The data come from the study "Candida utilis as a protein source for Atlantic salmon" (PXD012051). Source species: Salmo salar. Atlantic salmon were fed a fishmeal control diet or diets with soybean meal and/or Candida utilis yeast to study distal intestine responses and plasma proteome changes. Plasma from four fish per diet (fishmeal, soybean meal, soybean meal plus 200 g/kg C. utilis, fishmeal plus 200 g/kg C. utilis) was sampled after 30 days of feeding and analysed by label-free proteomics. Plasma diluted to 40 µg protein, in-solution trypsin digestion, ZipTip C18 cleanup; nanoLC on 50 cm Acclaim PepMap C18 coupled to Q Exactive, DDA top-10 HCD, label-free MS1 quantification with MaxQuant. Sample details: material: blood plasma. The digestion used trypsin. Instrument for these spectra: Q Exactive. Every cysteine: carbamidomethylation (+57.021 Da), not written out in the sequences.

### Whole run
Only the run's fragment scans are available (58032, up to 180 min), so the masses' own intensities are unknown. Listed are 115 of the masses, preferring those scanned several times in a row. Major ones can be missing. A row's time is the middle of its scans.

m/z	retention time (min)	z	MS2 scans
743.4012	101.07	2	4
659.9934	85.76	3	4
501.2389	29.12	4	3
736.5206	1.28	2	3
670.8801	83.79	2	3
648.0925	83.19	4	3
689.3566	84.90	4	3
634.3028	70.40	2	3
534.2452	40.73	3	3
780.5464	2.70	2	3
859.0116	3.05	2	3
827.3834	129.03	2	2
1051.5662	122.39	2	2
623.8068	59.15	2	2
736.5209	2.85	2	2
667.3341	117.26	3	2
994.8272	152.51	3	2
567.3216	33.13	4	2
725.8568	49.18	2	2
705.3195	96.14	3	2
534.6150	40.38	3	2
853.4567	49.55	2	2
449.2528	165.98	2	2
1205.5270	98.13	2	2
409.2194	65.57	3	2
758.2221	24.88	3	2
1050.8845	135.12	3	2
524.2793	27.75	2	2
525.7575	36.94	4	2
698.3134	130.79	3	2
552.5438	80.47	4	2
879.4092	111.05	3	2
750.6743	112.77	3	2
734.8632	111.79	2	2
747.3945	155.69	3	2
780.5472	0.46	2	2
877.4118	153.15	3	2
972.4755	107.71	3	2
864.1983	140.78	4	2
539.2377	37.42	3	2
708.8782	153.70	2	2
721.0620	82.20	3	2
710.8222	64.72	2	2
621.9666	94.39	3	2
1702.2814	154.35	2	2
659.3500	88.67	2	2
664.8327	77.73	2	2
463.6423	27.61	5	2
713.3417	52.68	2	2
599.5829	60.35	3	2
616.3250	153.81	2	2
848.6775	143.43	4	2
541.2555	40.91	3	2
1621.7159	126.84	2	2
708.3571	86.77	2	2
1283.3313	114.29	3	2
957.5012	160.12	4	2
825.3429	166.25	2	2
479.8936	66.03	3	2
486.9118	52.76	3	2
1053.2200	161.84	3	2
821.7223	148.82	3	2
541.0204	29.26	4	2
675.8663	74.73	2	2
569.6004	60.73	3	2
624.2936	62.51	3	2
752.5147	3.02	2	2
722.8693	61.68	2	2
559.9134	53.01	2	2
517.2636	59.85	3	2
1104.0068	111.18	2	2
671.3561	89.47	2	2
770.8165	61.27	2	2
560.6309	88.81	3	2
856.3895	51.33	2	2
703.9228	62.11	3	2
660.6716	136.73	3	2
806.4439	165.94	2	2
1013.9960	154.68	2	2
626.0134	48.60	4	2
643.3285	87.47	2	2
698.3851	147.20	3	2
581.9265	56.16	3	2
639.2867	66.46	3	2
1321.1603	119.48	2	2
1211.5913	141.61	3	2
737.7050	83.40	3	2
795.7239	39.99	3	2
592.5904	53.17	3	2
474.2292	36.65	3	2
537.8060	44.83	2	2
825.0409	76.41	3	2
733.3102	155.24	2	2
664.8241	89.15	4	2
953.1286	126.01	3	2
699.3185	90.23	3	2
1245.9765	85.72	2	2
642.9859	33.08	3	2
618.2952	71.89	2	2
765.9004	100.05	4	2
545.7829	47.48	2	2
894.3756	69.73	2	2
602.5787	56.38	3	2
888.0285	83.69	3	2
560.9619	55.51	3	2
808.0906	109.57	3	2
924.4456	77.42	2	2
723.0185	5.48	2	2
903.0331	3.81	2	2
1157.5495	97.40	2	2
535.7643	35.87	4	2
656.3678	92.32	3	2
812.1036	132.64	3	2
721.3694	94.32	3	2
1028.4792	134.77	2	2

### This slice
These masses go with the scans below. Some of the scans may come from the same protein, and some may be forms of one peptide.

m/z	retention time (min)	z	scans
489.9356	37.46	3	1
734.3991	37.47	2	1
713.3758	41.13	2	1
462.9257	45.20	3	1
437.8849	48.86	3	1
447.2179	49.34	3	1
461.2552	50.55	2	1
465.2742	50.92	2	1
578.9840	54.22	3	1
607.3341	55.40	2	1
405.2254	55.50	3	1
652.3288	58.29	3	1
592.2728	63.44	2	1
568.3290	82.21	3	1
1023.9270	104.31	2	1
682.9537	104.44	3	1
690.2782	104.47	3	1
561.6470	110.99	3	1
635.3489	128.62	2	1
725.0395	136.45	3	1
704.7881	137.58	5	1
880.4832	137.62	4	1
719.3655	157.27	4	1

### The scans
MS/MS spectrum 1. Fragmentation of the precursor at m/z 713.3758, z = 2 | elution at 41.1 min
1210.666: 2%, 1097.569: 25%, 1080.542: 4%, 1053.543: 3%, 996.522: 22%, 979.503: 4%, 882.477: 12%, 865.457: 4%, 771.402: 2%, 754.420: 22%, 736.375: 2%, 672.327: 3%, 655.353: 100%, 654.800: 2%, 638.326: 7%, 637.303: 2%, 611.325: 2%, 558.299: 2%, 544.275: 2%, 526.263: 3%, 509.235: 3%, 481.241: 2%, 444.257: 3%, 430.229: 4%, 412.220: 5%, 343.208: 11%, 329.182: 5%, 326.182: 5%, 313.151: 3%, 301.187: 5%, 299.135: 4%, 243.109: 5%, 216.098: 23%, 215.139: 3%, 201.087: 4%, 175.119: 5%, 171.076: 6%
Fragment assignments: 175.119 y1, 215.139 int. LT, 216.098 b3, 243.109 int. NQ, 301.187 a4, 313.151 int. PNT, 326.182 y3-NH3, 329.182 b4, 343.208 y3, 412.220 b5-H2O, 430.229 b5, 444.257 y4, 481.241 int. PNTPA, 526.263 b6-H2O, 544.275 b6, 558.299 y5, 638.326 y6-NH3, 655.353 y6, 672.327 b7, 754.420 y7, 771.402 b8, 865.457 y8-NH3, 882.477 y8, 979.503 y9-NH3, 996.522 y9, 1080.542 y10-NH3, 1097.569 y10
Shortlist:
1. SGALTNQVPNTPAR | confident, 99%

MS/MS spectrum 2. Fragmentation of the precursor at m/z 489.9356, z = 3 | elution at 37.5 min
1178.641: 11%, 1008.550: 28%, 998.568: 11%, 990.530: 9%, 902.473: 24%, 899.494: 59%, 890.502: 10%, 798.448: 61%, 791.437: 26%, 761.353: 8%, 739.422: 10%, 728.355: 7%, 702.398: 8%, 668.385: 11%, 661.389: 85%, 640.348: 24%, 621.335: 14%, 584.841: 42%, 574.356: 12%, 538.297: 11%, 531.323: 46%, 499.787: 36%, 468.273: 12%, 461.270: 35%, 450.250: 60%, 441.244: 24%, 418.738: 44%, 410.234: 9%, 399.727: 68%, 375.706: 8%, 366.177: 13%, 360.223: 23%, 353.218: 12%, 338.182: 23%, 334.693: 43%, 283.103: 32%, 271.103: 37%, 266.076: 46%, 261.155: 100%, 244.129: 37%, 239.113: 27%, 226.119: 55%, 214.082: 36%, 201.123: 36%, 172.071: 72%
Fragment assignments: 172.071 b2, 201.123 int. VT, 239.113 int. TH, 244.129 y2-NH3, 261.155 y2, 283.103 b3-NH3, 338.182 int. VTH, 360.223 y3, 399.727 y7++, 441.244 y8-H2O++, 450.250 y8++, 461.270 y4, 499.787 y9++, 574.356 y5, 584.841 y11++, 640.348 y12-NH3++, 661.389 y6, 798.448 y7, 899.494 y8, 998.568 y9
Shortlist:
1. NGQGLVTHSLTVNK | confident, 99%

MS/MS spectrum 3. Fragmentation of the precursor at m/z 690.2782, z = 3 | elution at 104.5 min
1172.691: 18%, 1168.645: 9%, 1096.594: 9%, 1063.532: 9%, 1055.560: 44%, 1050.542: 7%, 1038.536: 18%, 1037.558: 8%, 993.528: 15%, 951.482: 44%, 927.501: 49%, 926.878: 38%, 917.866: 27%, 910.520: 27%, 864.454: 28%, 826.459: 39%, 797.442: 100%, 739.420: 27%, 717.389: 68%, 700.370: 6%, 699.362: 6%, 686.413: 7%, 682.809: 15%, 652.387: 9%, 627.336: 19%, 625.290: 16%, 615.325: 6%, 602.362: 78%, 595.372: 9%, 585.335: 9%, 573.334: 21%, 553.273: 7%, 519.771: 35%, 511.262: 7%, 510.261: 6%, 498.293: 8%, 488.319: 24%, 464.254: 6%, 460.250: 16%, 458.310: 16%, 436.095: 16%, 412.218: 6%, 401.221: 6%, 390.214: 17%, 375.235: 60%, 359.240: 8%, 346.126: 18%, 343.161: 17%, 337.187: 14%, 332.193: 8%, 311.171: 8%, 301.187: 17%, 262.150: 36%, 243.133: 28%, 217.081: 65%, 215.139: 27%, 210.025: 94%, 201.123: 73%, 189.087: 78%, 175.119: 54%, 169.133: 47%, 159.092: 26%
Fragment assignments: 175.119 y1, 189.087 a2, 201.123 int. IS, 217.081 b2, 262.150 y2, 343.161 int. DNI, 346.126 b3, 375.235 y3, 488.319 y4, 585.335 y5-NH3, 602.362 y5, 625.290 y10++, 682.809 y11++, 700.370 y6-NH3, 717.389 y6, 864.454 y7, 917.866 y15-H2O++, 926.878 y15++, 951.482 y8
Shortlist:
1. SEEEDDDFESFDNIISR with a sodium ion in place of a proton (+21.982 Da) (unlocalised) | fairly confident, 90%

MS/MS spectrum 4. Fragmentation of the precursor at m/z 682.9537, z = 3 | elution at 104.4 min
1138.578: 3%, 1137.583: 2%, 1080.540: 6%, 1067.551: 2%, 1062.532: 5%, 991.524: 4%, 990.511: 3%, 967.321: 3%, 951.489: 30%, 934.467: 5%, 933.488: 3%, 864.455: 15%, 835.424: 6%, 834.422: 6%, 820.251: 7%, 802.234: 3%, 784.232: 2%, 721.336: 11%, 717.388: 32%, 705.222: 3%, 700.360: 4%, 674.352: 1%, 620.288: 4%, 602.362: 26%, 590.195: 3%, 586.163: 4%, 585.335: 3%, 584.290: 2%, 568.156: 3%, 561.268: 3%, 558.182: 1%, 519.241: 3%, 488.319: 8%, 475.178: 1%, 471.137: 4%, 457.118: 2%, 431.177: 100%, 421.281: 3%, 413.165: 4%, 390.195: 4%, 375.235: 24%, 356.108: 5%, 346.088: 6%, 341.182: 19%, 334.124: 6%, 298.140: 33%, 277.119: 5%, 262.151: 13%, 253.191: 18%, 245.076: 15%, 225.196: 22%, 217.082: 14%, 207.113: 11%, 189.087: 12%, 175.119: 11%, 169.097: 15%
Against scan 3, the neutral mass is about 21.97 Da lighter. The peaks in common include scan 3's y1, y2, y3, y4, y5, y6, y7 and y8.
Fragment assignments: 175.119 y1, 189.087 a2, 217.082 b2, 245.076 int. ED, 262.151 y2, 277.119 int. FE, 346.088 int. DDD, 375.235 y3, 488.319 y4, 585.335 y5-NH3, 590.195 b5, 602.362 y5, 700.360 y6-NH3, 705.222 b6, 717.388 y6, 802.234 b7-H2O, 820.251 b7, 864.455 y7, 934.467 y8-NH3, 951.489 y8, 967.321 b8, 1080.540 y9
Shortlist:
1. SEEEDDDFESFDNIISR | confident, 99%

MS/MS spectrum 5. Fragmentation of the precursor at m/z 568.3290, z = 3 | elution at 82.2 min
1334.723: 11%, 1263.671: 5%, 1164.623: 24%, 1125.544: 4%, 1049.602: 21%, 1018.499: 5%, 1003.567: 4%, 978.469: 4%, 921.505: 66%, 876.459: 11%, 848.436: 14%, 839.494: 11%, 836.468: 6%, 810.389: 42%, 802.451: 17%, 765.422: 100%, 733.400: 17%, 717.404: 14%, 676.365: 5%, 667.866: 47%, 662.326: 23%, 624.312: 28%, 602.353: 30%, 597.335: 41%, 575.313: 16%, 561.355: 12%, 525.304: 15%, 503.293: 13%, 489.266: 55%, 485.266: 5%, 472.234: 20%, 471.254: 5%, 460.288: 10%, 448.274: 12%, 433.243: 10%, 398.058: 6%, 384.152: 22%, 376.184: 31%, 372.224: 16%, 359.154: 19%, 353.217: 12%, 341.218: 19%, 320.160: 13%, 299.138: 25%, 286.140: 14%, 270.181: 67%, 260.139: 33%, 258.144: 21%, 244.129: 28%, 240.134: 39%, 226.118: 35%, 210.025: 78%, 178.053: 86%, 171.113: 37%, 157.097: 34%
Fragment assignments: 157.097 b2, 171.113 int. GL, 244.129 y2-H2O, 270.181 b3, 286.140 int. AVD, 320.160 int. GVY, 341.218 int. ILN, 359.154 y3-NH3, 376.184 y3, 433.243 int. GVYI, 471.254 y4-H2O, 472.234 y4-NH3, 489.266 y4, 525.304 y9++, 602.353 y5, 667.866 y12++, 717.404 y13++, 765.422 y6, 802.451 y15++, 839.494 b9, 921.505 y8, 1049.602 y9, 1164.623 y10, 1263.671 y11, 1334.723 y12
Shortlist:
1. VGLVAVDKGVYILNDK | confident, 99%

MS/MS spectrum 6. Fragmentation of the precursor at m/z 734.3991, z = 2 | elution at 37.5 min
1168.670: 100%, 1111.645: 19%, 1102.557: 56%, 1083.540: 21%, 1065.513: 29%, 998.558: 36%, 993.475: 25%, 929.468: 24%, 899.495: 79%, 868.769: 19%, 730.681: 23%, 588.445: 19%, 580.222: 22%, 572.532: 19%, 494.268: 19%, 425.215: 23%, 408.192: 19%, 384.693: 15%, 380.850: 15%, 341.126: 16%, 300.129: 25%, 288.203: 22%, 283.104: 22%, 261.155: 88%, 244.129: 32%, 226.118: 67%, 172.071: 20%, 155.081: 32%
Same neutral mass as scan 2, at another charge and at about the same time. Recurring here: that scan's b2, y2, y8 and y9.
Fragment assignments: 172.071 b2, 244.129 y2-NH3, 261.155 y2, 283.104 b3-NH3, 300.129 b3, 425.215 int. VTHS, 899.495 y8, 998.558 y9, 1111.645 y10, 1168.670 y11
Shortlist:
1. NGQGLVTHSLTVNK | fairly confident, 90%

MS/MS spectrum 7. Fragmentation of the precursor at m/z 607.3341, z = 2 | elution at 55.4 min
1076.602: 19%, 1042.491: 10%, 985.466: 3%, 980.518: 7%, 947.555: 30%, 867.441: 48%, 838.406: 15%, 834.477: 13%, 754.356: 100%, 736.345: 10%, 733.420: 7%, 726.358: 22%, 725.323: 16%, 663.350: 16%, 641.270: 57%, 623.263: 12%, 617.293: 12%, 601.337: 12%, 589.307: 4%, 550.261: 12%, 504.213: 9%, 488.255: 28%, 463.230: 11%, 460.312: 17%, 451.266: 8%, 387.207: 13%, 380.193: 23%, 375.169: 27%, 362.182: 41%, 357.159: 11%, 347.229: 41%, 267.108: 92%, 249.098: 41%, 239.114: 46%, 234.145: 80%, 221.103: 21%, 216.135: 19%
Fragment assignments: 216.135 y2-H2O, 234.145 y2, 239.114 a2, 249.098 b2-H2O, 267.108 b2, 347.229 y3, 357.159 int. ITC-H2O, 362.182 b3-H2O, 375.169 int. ITC, 380.193 b3, 387.207 int. CLI, 460.312 y4, 463.230 b4-H2O, 488.255 int. ITCL, 504.213 int. EITC, 623.263 b5-H2O, 641.270 b5, 726.358 a6, 733.420 y6, 736.345 b6-H2O, 754.356 b6, 834.477 y7, 867.441 b7, 947.555 y8, 980.518 b8, 1076.602 y9
Shortlist:
1. HEITCLILSK | confident, 99%

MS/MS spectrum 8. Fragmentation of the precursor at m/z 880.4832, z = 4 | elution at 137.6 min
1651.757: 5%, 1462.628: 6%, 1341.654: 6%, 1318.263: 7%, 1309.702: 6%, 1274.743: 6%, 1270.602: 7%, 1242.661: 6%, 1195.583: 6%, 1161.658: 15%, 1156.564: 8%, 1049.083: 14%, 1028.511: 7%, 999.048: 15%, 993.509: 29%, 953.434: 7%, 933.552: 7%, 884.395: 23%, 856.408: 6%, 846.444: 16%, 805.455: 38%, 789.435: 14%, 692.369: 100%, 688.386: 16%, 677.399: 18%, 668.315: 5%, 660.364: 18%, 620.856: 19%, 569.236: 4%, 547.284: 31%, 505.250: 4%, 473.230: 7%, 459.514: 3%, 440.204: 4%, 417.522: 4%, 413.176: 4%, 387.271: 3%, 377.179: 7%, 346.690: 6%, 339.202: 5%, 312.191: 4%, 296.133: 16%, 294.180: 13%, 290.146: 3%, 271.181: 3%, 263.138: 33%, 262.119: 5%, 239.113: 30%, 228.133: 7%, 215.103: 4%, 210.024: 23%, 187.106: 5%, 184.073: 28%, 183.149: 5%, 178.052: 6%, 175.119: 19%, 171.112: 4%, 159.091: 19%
Fragment assignments: 159.091 immonium W, 171.112 int. GI, 175.119 y1, 187.106 int. VS, 239.113 b2, 262.119 int. NF, 294.180 int. PLT-H2O, 296.133 b3, 312.191 int. PLT, 346.690 y6++, 668.315 b6, 692.369 y6, 805.455 y7, 884.395 b8, 933.552 y8, 999.048 y16++, 1161.658 y10, 1195.583 b11, 1274.743 y11
Shortlist:
1. THGICVSEPLTLIVWKNFFLDLKLPYSAVR via the M+2 peak | fairly confident, 85%
2. THGICVSEPLTLIVWKN(deam)FFLDLKLPYSAVR via the M+1 peak | doubtful, 5%

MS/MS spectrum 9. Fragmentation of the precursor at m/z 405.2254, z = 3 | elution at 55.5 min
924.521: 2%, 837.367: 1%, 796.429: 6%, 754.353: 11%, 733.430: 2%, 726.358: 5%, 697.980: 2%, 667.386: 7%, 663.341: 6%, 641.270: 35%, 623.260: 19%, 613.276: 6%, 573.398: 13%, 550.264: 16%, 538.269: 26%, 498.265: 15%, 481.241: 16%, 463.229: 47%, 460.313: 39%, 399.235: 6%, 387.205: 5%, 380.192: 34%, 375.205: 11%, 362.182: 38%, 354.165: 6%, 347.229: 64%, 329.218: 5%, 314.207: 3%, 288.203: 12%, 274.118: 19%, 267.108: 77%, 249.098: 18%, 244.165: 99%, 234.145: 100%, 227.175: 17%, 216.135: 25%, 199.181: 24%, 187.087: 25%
Same neutral mass as scan 7, at another charge and at about the same time. Recurring here: scan 7's b2, b3, b5, b6, y2, y3, y4 and y6.
Fragment assignments: 199.181 int. LI-CO, 216.135 y2-H2O, 227.175 int. LI, 234.145 y2, 249.098 b2-H2O, 267.108 b2, 314.207 int. ILS, 329.218 y3-H2O, 347.229 y3, 362.182 b3-H2O, 380.192 b3, 387.205 int. CLI, 460.313 y4, 463.229 b4-H2O, 481.241 b4, 573.398 y5, 613.276 a5, 623.260 b5-H2O, 641.270 b5, 726.358 a6, 733.430 y6, 754.353 b6
Shortlist:
1. HEITCLILSK | confident, 99%

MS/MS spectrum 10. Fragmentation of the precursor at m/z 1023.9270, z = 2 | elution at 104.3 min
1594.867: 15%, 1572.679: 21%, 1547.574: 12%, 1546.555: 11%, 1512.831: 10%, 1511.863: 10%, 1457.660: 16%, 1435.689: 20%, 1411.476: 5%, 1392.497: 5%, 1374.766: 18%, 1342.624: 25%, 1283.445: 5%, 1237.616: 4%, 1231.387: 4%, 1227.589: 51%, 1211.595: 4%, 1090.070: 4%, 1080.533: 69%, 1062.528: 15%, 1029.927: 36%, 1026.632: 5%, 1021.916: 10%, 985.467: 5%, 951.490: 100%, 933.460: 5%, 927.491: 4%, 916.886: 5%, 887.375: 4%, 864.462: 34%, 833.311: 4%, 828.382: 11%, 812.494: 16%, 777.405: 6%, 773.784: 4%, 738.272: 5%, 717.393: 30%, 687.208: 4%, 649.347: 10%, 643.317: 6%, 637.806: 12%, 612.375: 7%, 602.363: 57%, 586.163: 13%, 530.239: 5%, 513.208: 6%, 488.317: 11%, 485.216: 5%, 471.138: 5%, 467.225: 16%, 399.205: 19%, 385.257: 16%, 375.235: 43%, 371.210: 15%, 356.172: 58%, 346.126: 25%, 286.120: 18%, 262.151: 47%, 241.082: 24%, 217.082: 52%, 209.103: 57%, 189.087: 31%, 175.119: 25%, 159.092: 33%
The same neutral mass as scan 4, at another charge and at about the same time. The peaks in common include that scan's y2, y3, y4, y5, y6, y7, y8 and y9.
Fragment assignments: 175.119 y1, 189.087 a2, 217.082 b2, 262.151 y2, 346.126 b3, 375.235 y3, 488.317 y4, 602.363 y5, 687.208 b6-H2O, 717.393 y6, 864.462 y7, 951.490 y8, 1062.528 y9-H2O, 1080.533 y9, 1227.589 y10, 1342.624 y11, 1457.660 y12, 1572.679 y13
Shortlist:
1. SEEEDDDFESFDNIISR | confident, 99%

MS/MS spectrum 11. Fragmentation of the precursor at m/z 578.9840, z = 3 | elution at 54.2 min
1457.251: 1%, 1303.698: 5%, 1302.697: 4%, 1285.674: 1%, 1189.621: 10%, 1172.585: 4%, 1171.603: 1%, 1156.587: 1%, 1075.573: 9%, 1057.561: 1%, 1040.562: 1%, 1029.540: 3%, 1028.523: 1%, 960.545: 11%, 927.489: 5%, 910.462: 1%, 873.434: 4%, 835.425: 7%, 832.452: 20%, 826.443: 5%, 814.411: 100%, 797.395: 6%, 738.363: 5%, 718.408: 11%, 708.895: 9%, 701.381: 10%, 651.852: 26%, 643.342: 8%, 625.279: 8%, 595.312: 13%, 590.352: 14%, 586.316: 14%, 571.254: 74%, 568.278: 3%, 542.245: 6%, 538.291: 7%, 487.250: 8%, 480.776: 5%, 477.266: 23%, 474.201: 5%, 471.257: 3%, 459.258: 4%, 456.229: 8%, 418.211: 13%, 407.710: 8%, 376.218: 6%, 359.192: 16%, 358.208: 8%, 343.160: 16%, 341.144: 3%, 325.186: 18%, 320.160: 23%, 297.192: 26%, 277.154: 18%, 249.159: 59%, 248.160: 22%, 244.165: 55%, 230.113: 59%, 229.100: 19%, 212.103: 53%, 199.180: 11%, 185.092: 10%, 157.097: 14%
Fragment assignments: 157.097 b2, 248.160 y2, 320.160 b3, 343.160 int. LND, 358.208 y3-H2O, 359.192 y3-NH3, 376.218 y3, 459.258 y4-H2O, 471.257 int. LNDK, 477.266 y4, 480.776 y8++, 538.291 y9++, 590.352 y5, 595.312 y10++, 643.342 b6-NH3, 651.852 y11++, 701.381 y6-NH3, 718.408 y6, 832.452 y7, 960.545 y8, 1057.561 y9-H2O, 1075.573 y9, 1171.603 y10-H2O, 1172.585 y10-NH3, 1189.621 y10, 1285.674 y11-NH3, 1302.697 y11, 1303.698 y11 isotope
Shortlist:
1. GVYILNDKNQLTQTK | confident, 99%
Looks chimeric with: GATLPMVQDPK, charge 2, m/z 578.81; its peaks: 230.113 b3, 244.165 y2, 487.250 y4, 586.316 y5, 814.411 y7, 927.489 y8

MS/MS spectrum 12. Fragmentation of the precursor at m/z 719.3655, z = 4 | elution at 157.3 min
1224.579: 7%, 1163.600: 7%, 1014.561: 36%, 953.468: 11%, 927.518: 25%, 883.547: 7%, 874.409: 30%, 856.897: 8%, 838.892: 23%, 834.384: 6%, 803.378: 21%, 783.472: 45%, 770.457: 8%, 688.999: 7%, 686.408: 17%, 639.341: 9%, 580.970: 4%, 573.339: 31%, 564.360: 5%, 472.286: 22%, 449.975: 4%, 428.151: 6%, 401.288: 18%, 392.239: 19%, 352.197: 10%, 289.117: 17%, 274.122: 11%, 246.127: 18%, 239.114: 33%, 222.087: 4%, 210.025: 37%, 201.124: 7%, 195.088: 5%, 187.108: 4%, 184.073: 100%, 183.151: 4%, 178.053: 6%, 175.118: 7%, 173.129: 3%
Fragment assignments: 173.129 int. IS-CO, 175.118 y1, 187.108 int. SV, 201.124 int. IS, 239.114 b2, 352.197 b3, 392.239 y7++, 401.288 y3, 573.339 y5, 639.341 b6, 783.472 y7, 803.378 b15++, 838.892 b16++, 874.409 b17++, 927.518 y9, 953.468 b9, 1014.561 y10
Shortlist:
1. THISVTGEQLASTIEAAISGSPLGDLLR, carrying a calcium ion in place of two protons (+37.947 Da) at an undetermined site | fairly confident, 90%

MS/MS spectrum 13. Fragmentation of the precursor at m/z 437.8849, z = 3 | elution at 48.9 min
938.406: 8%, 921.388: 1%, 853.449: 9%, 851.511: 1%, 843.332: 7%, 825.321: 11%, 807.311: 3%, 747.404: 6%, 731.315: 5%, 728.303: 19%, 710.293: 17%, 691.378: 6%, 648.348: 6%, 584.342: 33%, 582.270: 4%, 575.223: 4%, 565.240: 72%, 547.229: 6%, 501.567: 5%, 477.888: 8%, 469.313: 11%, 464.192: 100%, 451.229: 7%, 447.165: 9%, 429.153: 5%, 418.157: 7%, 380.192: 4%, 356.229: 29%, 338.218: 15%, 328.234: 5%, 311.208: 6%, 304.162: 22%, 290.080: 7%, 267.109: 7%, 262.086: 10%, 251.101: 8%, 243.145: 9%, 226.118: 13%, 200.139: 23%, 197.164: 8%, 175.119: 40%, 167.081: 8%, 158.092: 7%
Fragment assignments: 158.092 y1-NH3, 175.119 y1, 226.118 b2-NH3, 243.145 b2, 262.086 int. TC, 290.080 int. CE, 304.162 y2, 328.234 a3, 338.218 b3-H2O, 356.229 b3, 447.165 y3-NH3, 464.192 y3, 469.313 b4, 547.229 y4-H2O, 565.240 y4, 584.342 b5, 710.293 y5-H2O, 728.303 y5, 747.404 b6, 825.321 y6-H2O, 843.332 y6, 938.406 y7-H2O
Shortlist:
1. KNILDYTCER | confident, 99%

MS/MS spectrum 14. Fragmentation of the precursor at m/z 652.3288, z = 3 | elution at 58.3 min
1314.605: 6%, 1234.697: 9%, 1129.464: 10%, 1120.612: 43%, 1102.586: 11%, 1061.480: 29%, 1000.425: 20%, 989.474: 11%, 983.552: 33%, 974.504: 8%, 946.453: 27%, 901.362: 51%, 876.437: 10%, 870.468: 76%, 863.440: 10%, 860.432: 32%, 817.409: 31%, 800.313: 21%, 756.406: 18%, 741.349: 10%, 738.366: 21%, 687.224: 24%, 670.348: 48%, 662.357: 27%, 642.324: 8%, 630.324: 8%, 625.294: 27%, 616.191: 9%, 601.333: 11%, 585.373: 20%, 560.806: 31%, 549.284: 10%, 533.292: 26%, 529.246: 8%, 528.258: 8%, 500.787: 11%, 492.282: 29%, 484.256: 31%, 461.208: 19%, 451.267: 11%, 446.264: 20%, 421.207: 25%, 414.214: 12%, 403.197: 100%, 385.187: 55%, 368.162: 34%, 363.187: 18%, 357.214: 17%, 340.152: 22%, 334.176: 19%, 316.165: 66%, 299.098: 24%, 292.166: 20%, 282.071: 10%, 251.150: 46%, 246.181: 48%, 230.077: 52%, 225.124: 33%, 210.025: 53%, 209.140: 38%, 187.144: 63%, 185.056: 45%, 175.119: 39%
Fragment assignments: 230.077 b2, 246.181 y2, 299.098 b3-H2O, 357.214 y3-H2O, 414.214 int. YIH, 446.264 y4, 451.267 int. IHIS, 492.282 y9++, 528.258 int. NYIH, 533.292 y5, 560.806 y10++, 670.348 y6, 863.440 y15++, 870.468 y8, 983.552 y9, 1102.586 y10-H2O, 1120.612 y10
Shortlist:
1. DNSQNYIHISIHSAEVK | fairly confident, 90%

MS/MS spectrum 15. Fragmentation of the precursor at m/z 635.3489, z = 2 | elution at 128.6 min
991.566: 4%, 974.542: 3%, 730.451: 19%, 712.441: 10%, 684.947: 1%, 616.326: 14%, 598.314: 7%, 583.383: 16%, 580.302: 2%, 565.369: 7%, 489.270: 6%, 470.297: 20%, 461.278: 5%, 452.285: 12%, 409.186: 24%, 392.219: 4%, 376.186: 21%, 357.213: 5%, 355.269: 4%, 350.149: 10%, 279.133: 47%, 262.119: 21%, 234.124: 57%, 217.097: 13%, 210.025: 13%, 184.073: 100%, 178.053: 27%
Fragment assignments: 234.124 a2, 262.119 b2, 279.133 y2, 355.269 int. LKL, 357.213 int. DLK, 376.186 int. FLD, 392.219 y3, 409.186 b3, 470.297 int. LDLK, 489.270 int. FLDL, 974.542 b8-NH3, 991.566 b8
Shortlist:
1. NFFLDLKLPY | leaning, 65%

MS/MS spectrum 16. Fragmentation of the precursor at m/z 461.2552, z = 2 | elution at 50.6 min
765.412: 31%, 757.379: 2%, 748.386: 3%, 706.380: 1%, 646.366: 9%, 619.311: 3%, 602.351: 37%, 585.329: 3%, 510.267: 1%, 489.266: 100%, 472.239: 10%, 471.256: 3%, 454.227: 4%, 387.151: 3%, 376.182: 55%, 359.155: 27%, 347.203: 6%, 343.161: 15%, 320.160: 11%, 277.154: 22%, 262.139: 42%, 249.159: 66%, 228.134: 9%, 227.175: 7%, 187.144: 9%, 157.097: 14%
Relative to scan 5, the neutral mass is about 781.47 Da lighter. The peaks in common include that scan's y3, y4, y5 and y6.
Fragment assignments: 157.097 b2, 227.175 int. IL, 228.134 int. LN, 249.159 int. YI-CO, 262.139 y2, 277.154 int. YI, 320.160 b3, 343.161 int. LND, 359.155 y3-NH3, 376.182 y3, 471.256 y4-H2O, 472.239 y4-NH3, 489.266 y4, 585.329 y5-NH3, 602.351 y5, 748.386 y6-NH3, 765.412 y6
Shortlist:
1. GVYILNDK | confident, 99%

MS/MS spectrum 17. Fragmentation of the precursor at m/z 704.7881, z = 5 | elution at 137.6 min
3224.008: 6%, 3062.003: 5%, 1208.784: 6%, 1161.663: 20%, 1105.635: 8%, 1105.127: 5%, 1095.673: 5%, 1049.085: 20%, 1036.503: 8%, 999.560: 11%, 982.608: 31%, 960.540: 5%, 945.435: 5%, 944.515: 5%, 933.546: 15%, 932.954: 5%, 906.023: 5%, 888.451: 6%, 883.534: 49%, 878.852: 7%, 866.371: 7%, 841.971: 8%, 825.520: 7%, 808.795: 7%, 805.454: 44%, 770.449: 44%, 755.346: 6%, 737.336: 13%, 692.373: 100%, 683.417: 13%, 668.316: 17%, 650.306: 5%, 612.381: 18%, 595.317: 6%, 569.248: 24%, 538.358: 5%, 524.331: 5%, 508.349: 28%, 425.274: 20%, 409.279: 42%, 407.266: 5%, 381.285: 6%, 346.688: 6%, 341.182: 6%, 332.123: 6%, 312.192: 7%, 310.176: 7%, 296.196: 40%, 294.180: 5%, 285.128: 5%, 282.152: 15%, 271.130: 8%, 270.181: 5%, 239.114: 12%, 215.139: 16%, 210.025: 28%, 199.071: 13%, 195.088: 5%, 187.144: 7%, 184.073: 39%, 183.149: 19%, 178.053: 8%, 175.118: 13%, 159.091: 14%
Fragment assignments: 159.091 immonium W, 175.118 y1, 239.114 b2, 285.128 b5++, 294.180 int. PLT-H2O, 312.192 int. PLT, 346.688 y6++, 425.274 int. PLTL, 538.358 int. PLTLI, 569.248 b5, 595.317 y5, 650.306 b6-H2O, 668.316 b6, 692.373 y6, 737.336 b7-H2O, 755.346 b7, 805.454 y7, 841.971 y14++, 866.371 b8-H2O, 906.023 y15++, 933.546 y8, 1105.127 y18++, 1105.635 y18++ isotope, 1161.663 y10
Shortlist:
1. THGICVSEPLTLIVWKNFFLDLKLPYSAVR via the M+3 peak | fairly confident, 85%
2. THGICVSEPLTLIVWKN(deam)FFLDLKLPYSAVR via the M+2 peak | doubtful, 5%

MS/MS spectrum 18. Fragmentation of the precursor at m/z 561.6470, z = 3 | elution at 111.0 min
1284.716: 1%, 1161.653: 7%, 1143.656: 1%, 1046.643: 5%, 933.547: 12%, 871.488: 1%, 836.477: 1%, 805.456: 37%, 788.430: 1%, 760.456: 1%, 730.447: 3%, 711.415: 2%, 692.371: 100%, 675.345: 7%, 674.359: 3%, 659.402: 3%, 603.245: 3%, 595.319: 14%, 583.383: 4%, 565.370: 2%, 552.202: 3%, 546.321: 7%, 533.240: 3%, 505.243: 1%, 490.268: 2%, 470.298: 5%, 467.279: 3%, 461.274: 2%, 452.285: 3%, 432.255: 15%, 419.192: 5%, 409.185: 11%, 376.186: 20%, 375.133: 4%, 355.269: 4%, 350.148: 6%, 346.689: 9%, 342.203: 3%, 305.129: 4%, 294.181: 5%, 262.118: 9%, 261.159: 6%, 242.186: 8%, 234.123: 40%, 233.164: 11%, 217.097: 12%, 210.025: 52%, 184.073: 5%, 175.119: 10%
Fragment assignments: 175.119 y1, 233.164 int. FL-CO, 234.123 a2, 242.186 int. LK, 261.159 int. FL, 262.118 b2, 342.203 int. LDL, 346.689 y6++, 355.269 int. LKL, 376.186 int. FLD, 409.185 b3, 419.192 int. PYSA, 432.255 y4, 467.279 y8++, 470.298 int. LDLK, 505.243 b4-NH3, 595.319 y5, 674.359 y6-H2O, 675.345 y6-NH3, 692.371 y6, 711.415 y12++, 788.430 y7-NH3, 805.456 y7, 933.547 y8, 1046.643 y9, 1143.656 y10-H2O, 1161.653 y10
Shortlist:
1. NFFLDLKLPYSAVR | confident, 99%

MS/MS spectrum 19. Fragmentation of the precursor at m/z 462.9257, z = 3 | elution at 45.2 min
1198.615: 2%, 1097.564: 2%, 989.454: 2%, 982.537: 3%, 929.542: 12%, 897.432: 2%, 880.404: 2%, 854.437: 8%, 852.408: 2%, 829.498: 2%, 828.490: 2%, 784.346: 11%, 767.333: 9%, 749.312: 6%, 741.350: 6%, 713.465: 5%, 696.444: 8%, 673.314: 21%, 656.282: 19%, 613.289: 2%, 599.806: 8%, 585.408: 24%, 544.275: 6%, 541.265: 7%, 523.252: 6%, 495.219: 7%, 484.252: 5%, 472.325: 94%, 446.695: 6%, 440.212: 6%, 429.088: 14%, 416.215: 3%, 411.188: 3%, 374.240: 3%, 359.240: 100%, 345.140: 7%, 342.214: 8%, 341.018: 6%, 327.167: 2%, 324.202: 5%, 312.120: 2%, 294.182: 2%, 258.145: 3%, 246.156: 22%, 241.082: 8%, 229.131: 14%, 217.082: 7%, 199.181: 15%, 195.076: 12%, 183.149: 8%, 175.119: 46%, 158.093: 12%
Fragment assignments: 158.093 y1-NH3, 175.119 y1, 217.082 int. TD, 229.131 y2-NH3, 241.082 b2-H2O, 246.156 y2, 312.120 b3-H2O, 342.214 y3-NH3, 345.140 int. TDQ, 359.240 y3, 416.215 int. AKTD, 440.212 b4-H2O, 472.325 y4, 541.265 b5-H2O, 585.408 y5, 696.444 y6-NH3, 713.465 y6, 784.346 b7-H2O, 828.490 y7, 829.498 y7 isotope, 897.432 b8-H2O, 929.542 y8
Shortlist:
1. EEAKTDQLILAR | confident, 99%

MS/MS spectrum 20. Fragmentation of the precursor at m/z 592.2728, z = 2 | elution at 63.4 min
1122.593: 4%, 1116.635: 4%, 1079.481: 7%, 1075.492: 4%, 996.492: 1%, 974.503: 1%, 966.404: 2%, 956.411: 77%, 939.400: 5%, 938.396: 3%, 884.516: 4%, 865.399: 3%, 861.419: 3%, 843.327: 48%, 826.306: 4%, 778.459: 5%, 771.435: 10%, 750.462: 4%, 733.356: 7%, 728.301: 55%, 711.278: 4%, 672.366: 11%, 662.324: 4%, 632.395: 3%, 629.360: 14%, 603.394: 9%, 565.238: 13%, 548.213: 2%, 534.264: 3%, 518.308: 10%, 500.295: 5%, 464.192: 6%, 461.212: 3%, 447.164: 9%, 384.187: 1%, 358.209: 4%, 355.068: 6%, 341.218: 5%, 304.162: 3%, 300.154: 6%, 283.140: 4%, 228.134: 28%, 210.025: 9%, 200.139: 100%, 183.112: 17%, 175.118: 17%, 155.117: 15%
Compared with scan 13, this peptide measures about 128.10 Da lighter. Shared peaks include scan 13's y1, y2, y3, y4, y5 and y6. Moved by the same mass: scan 13's b3 to 228.134 (b2 here), b4 to 341.218 (b3 here).
Fragment assignments: 175.118 y1, 200.139 a2, 228.134 b2, 304.162 y2, 341.218 b3, 447.164 y3-NH3, 464.192 y3, 548.213 y4-NH3, 565.238 y4, 711.278 y5-NH3, 728.301 y5, 826.306 y6-NH3, 843.327 y6, 938.396 y7-H2O, 956.411 y7
Shortlist:
1. NILDYTCER | confident, 99%

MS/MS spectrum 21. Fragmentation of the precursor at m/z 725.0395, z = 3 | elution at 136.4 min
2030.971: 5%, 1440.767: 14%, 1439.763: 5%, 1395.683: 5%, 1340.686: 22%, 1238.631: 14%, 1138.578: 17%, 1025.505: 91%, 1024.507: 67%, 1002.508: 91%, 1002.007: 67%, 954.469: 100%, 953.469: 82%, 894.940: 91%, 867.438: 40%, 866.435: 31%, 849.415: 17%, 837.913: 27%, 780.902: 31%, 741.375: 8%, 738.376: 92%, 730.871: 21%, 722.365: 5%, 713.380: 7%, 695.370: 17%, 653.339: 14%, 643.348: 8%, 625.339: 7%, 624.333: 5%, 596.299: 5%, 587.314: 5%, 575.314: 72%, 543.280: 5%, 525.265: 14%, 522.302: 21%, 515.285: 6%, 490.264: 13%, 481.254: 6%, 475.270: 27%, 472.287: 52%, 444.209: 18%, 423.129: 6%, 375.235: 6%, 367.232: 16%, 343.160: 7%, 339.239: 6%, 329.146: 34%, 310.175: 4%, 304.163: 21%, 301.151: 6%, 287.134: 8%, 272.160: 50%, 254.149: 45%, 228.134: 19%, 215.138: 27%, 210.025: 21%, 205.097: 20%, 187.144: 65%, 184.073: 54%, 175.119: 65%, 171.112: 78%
Fragment assignments: none made
Shortlist: not identified

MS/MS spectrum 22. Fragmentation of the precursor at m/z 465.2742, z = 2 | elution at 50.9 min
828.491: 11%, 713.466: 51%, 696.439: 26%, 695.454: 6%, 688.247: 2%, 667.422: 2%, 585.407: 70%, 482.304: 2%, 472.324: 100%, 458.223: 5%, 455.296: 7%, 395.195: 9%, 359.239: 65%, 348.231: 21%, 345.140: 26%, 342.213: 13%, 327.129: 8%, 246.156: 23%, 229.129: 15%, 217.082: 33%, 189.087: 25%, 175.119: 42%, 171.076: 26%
Relative to scan 19, this peptide measures about 457.22 Da lighter. Shared peaks include scan 19's y1, y2, y3, y4, y5, y6 and y7.
Fragment assignments: 175.119 y1, 189.087 a2, 217.082 b2, 229.129 y2-NH3, 246.156 y2, 327.129 b3-H2O, 342.213 y3-NH3, 345.140 b3, 359.239 y3, 455.296 y4-NH3, 458.223 b4, 472.324 y4, 585.407 y5, 696.439 y6-NH3, 713.466 y6, 828.491 y7
Shortlist:
1. TDQLILAR | confident, 99%

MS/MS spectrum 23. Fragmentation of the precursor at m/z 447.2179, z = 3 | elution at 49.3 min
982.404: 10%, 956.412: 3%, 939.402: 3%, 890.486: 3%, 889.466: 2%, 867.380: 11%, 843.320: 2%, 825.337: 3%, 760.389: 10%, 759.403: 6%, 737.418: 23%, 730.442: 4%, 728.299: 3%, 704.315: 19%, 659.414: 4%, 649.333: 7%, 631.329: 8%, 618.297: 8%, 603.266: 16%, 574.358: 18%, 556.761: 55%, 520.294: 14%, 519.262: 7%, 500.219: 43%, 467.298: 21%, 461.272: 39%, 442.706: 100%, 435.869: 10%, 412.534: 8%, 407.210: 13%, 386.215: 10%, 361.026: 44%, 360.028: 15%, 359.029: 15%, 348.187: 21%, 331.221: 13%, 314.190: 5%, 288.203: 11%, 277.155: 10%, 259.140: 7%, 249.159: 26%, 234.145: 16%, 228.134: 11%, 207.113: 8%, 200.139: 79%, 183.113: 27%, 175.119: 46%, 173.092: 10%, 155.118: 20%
Fragment assignments: 175.119 y1, 200.139 a2, 228.134 b2, 314.190 y2-NH3, 331.221 y2, 442.706 y6++, 500.219 y7++, 556.761 y8++, 603.266 y4-NH3, 704.315 y5-NH3, 867.380 y6-NH3, 982.404 y7-NH3
Shortlist:
1. NILDYTCERR | confident, 99%

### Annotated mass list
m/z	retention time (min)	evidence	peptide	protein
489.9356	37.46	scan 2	NGQGLVTHSLTVNK	Complement C3 isoform X1 (A0A1S3L7F1)
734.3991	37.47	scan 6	NGQGLVTHSLTVNK	Complement C3 isoform X1 (A0A1S3L7F1)
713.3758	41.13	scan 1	SGALTNQVPNTPAR	Complement C3 isoform X1 (A0A1S3L7F1)
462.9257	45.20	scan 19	EEAKTDQLILAR	Complement C3 isoform X1 (A0A1S3L7F1)
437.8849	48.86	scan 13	KNILDYTCER	Complement C3 isoform X1 (A0A1S3L7F1)
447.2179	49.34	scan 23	NILDYTCERR	Complement C3 isoform X1 (A0A1S3L7F1)
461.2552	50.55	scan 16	GVYILNDK	Complement C3 isoform X1 (A0A1S3L7F1)
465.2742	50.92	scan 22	TDQLILAR	Complement C3 isoform X1 (A0A1S3L7F1)
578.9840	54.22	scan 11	GVYILNDKNQLTQTK	Complement C3 isoform X1 (A0A1S3L7F1)
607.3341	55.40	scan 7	HEITCLILSK	Complement C3 isoform X1 (A0A1S3L7F1)
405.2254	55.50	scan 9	HEITCLILSK	Complement C3 isoform X1 (A0A1S3L7F1)
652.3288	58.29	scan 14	DNSQNYIHISIHSAEVK	Complement C3 isoform X1 (A0A1S3L7F1)
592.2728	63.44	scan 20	NILDYTCER	Complement C3 isoform X1 (A0A1S3L7F1)
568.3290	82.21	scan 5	VGLVAVDKGVYILNDK	Complement C3 isoform X1 (A0A1S3L7F1)
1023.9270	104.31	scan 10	SEEEDDDFESFDNIISR	Complement C3 isoform X1 (A0A1S3L7F1)
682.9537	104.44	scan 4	SEEEDDDFESFDNIISR	Complement C3 isoform X1 (A0A1S3L7F1)
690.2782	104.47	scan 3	SEEEDDDFESFDNIISR + a sodium ion in place of a proton (+21.982 Da) (site open)	Complement C3 isoform X1 (A0A1S3L7F1)
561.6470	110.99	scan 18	NFFLDLKLPYSAVR	Complement C3 isoform X1 (A0A1S3L7F1)
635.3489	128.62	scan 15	NFFLDLKLPY (uncertain)	Complement C3 isoform X1 (A0A1S3L7F1), if the peptide is right
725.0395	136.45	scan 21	unknown	-
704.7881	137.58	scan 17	THGICVSEPLTLIVWKNFFLDLKLPYSAVR via the M+3 peak	Complement C3 isoform X1 (A0A1S3L7F1)
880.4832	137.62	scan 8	THGICVSEPLTLIVWKNFFLDLKLPYSAVR via the M+2 peak	Complement C3 isoform X1 (A0A1S3L7F1)
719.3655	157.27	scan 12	THISVTGEQLASTIEAAISGSPLGDLLR, carrying a calcium ion in place of two protons (+37.947 Da) at an undetermined site	Complement C3 isoform X1 (A0A1S3L7F1)

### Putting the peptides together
- Scans 1, 2, 3, 4, 5, 6, 7, 8, 9, 10, 11, 12, 13, 14, 16, 17, 18, 19, 20, 22 and 23: 16 peptides of Complement C3 isoform X1 (LOC106564830, A0A1S3L7F1). These scans cover residues 448-464, 486-495, 508-521, 586-608, 692-702, 728-756, 805-834 and 954-995 of its 1652 residues. Scan 15 may belong here too.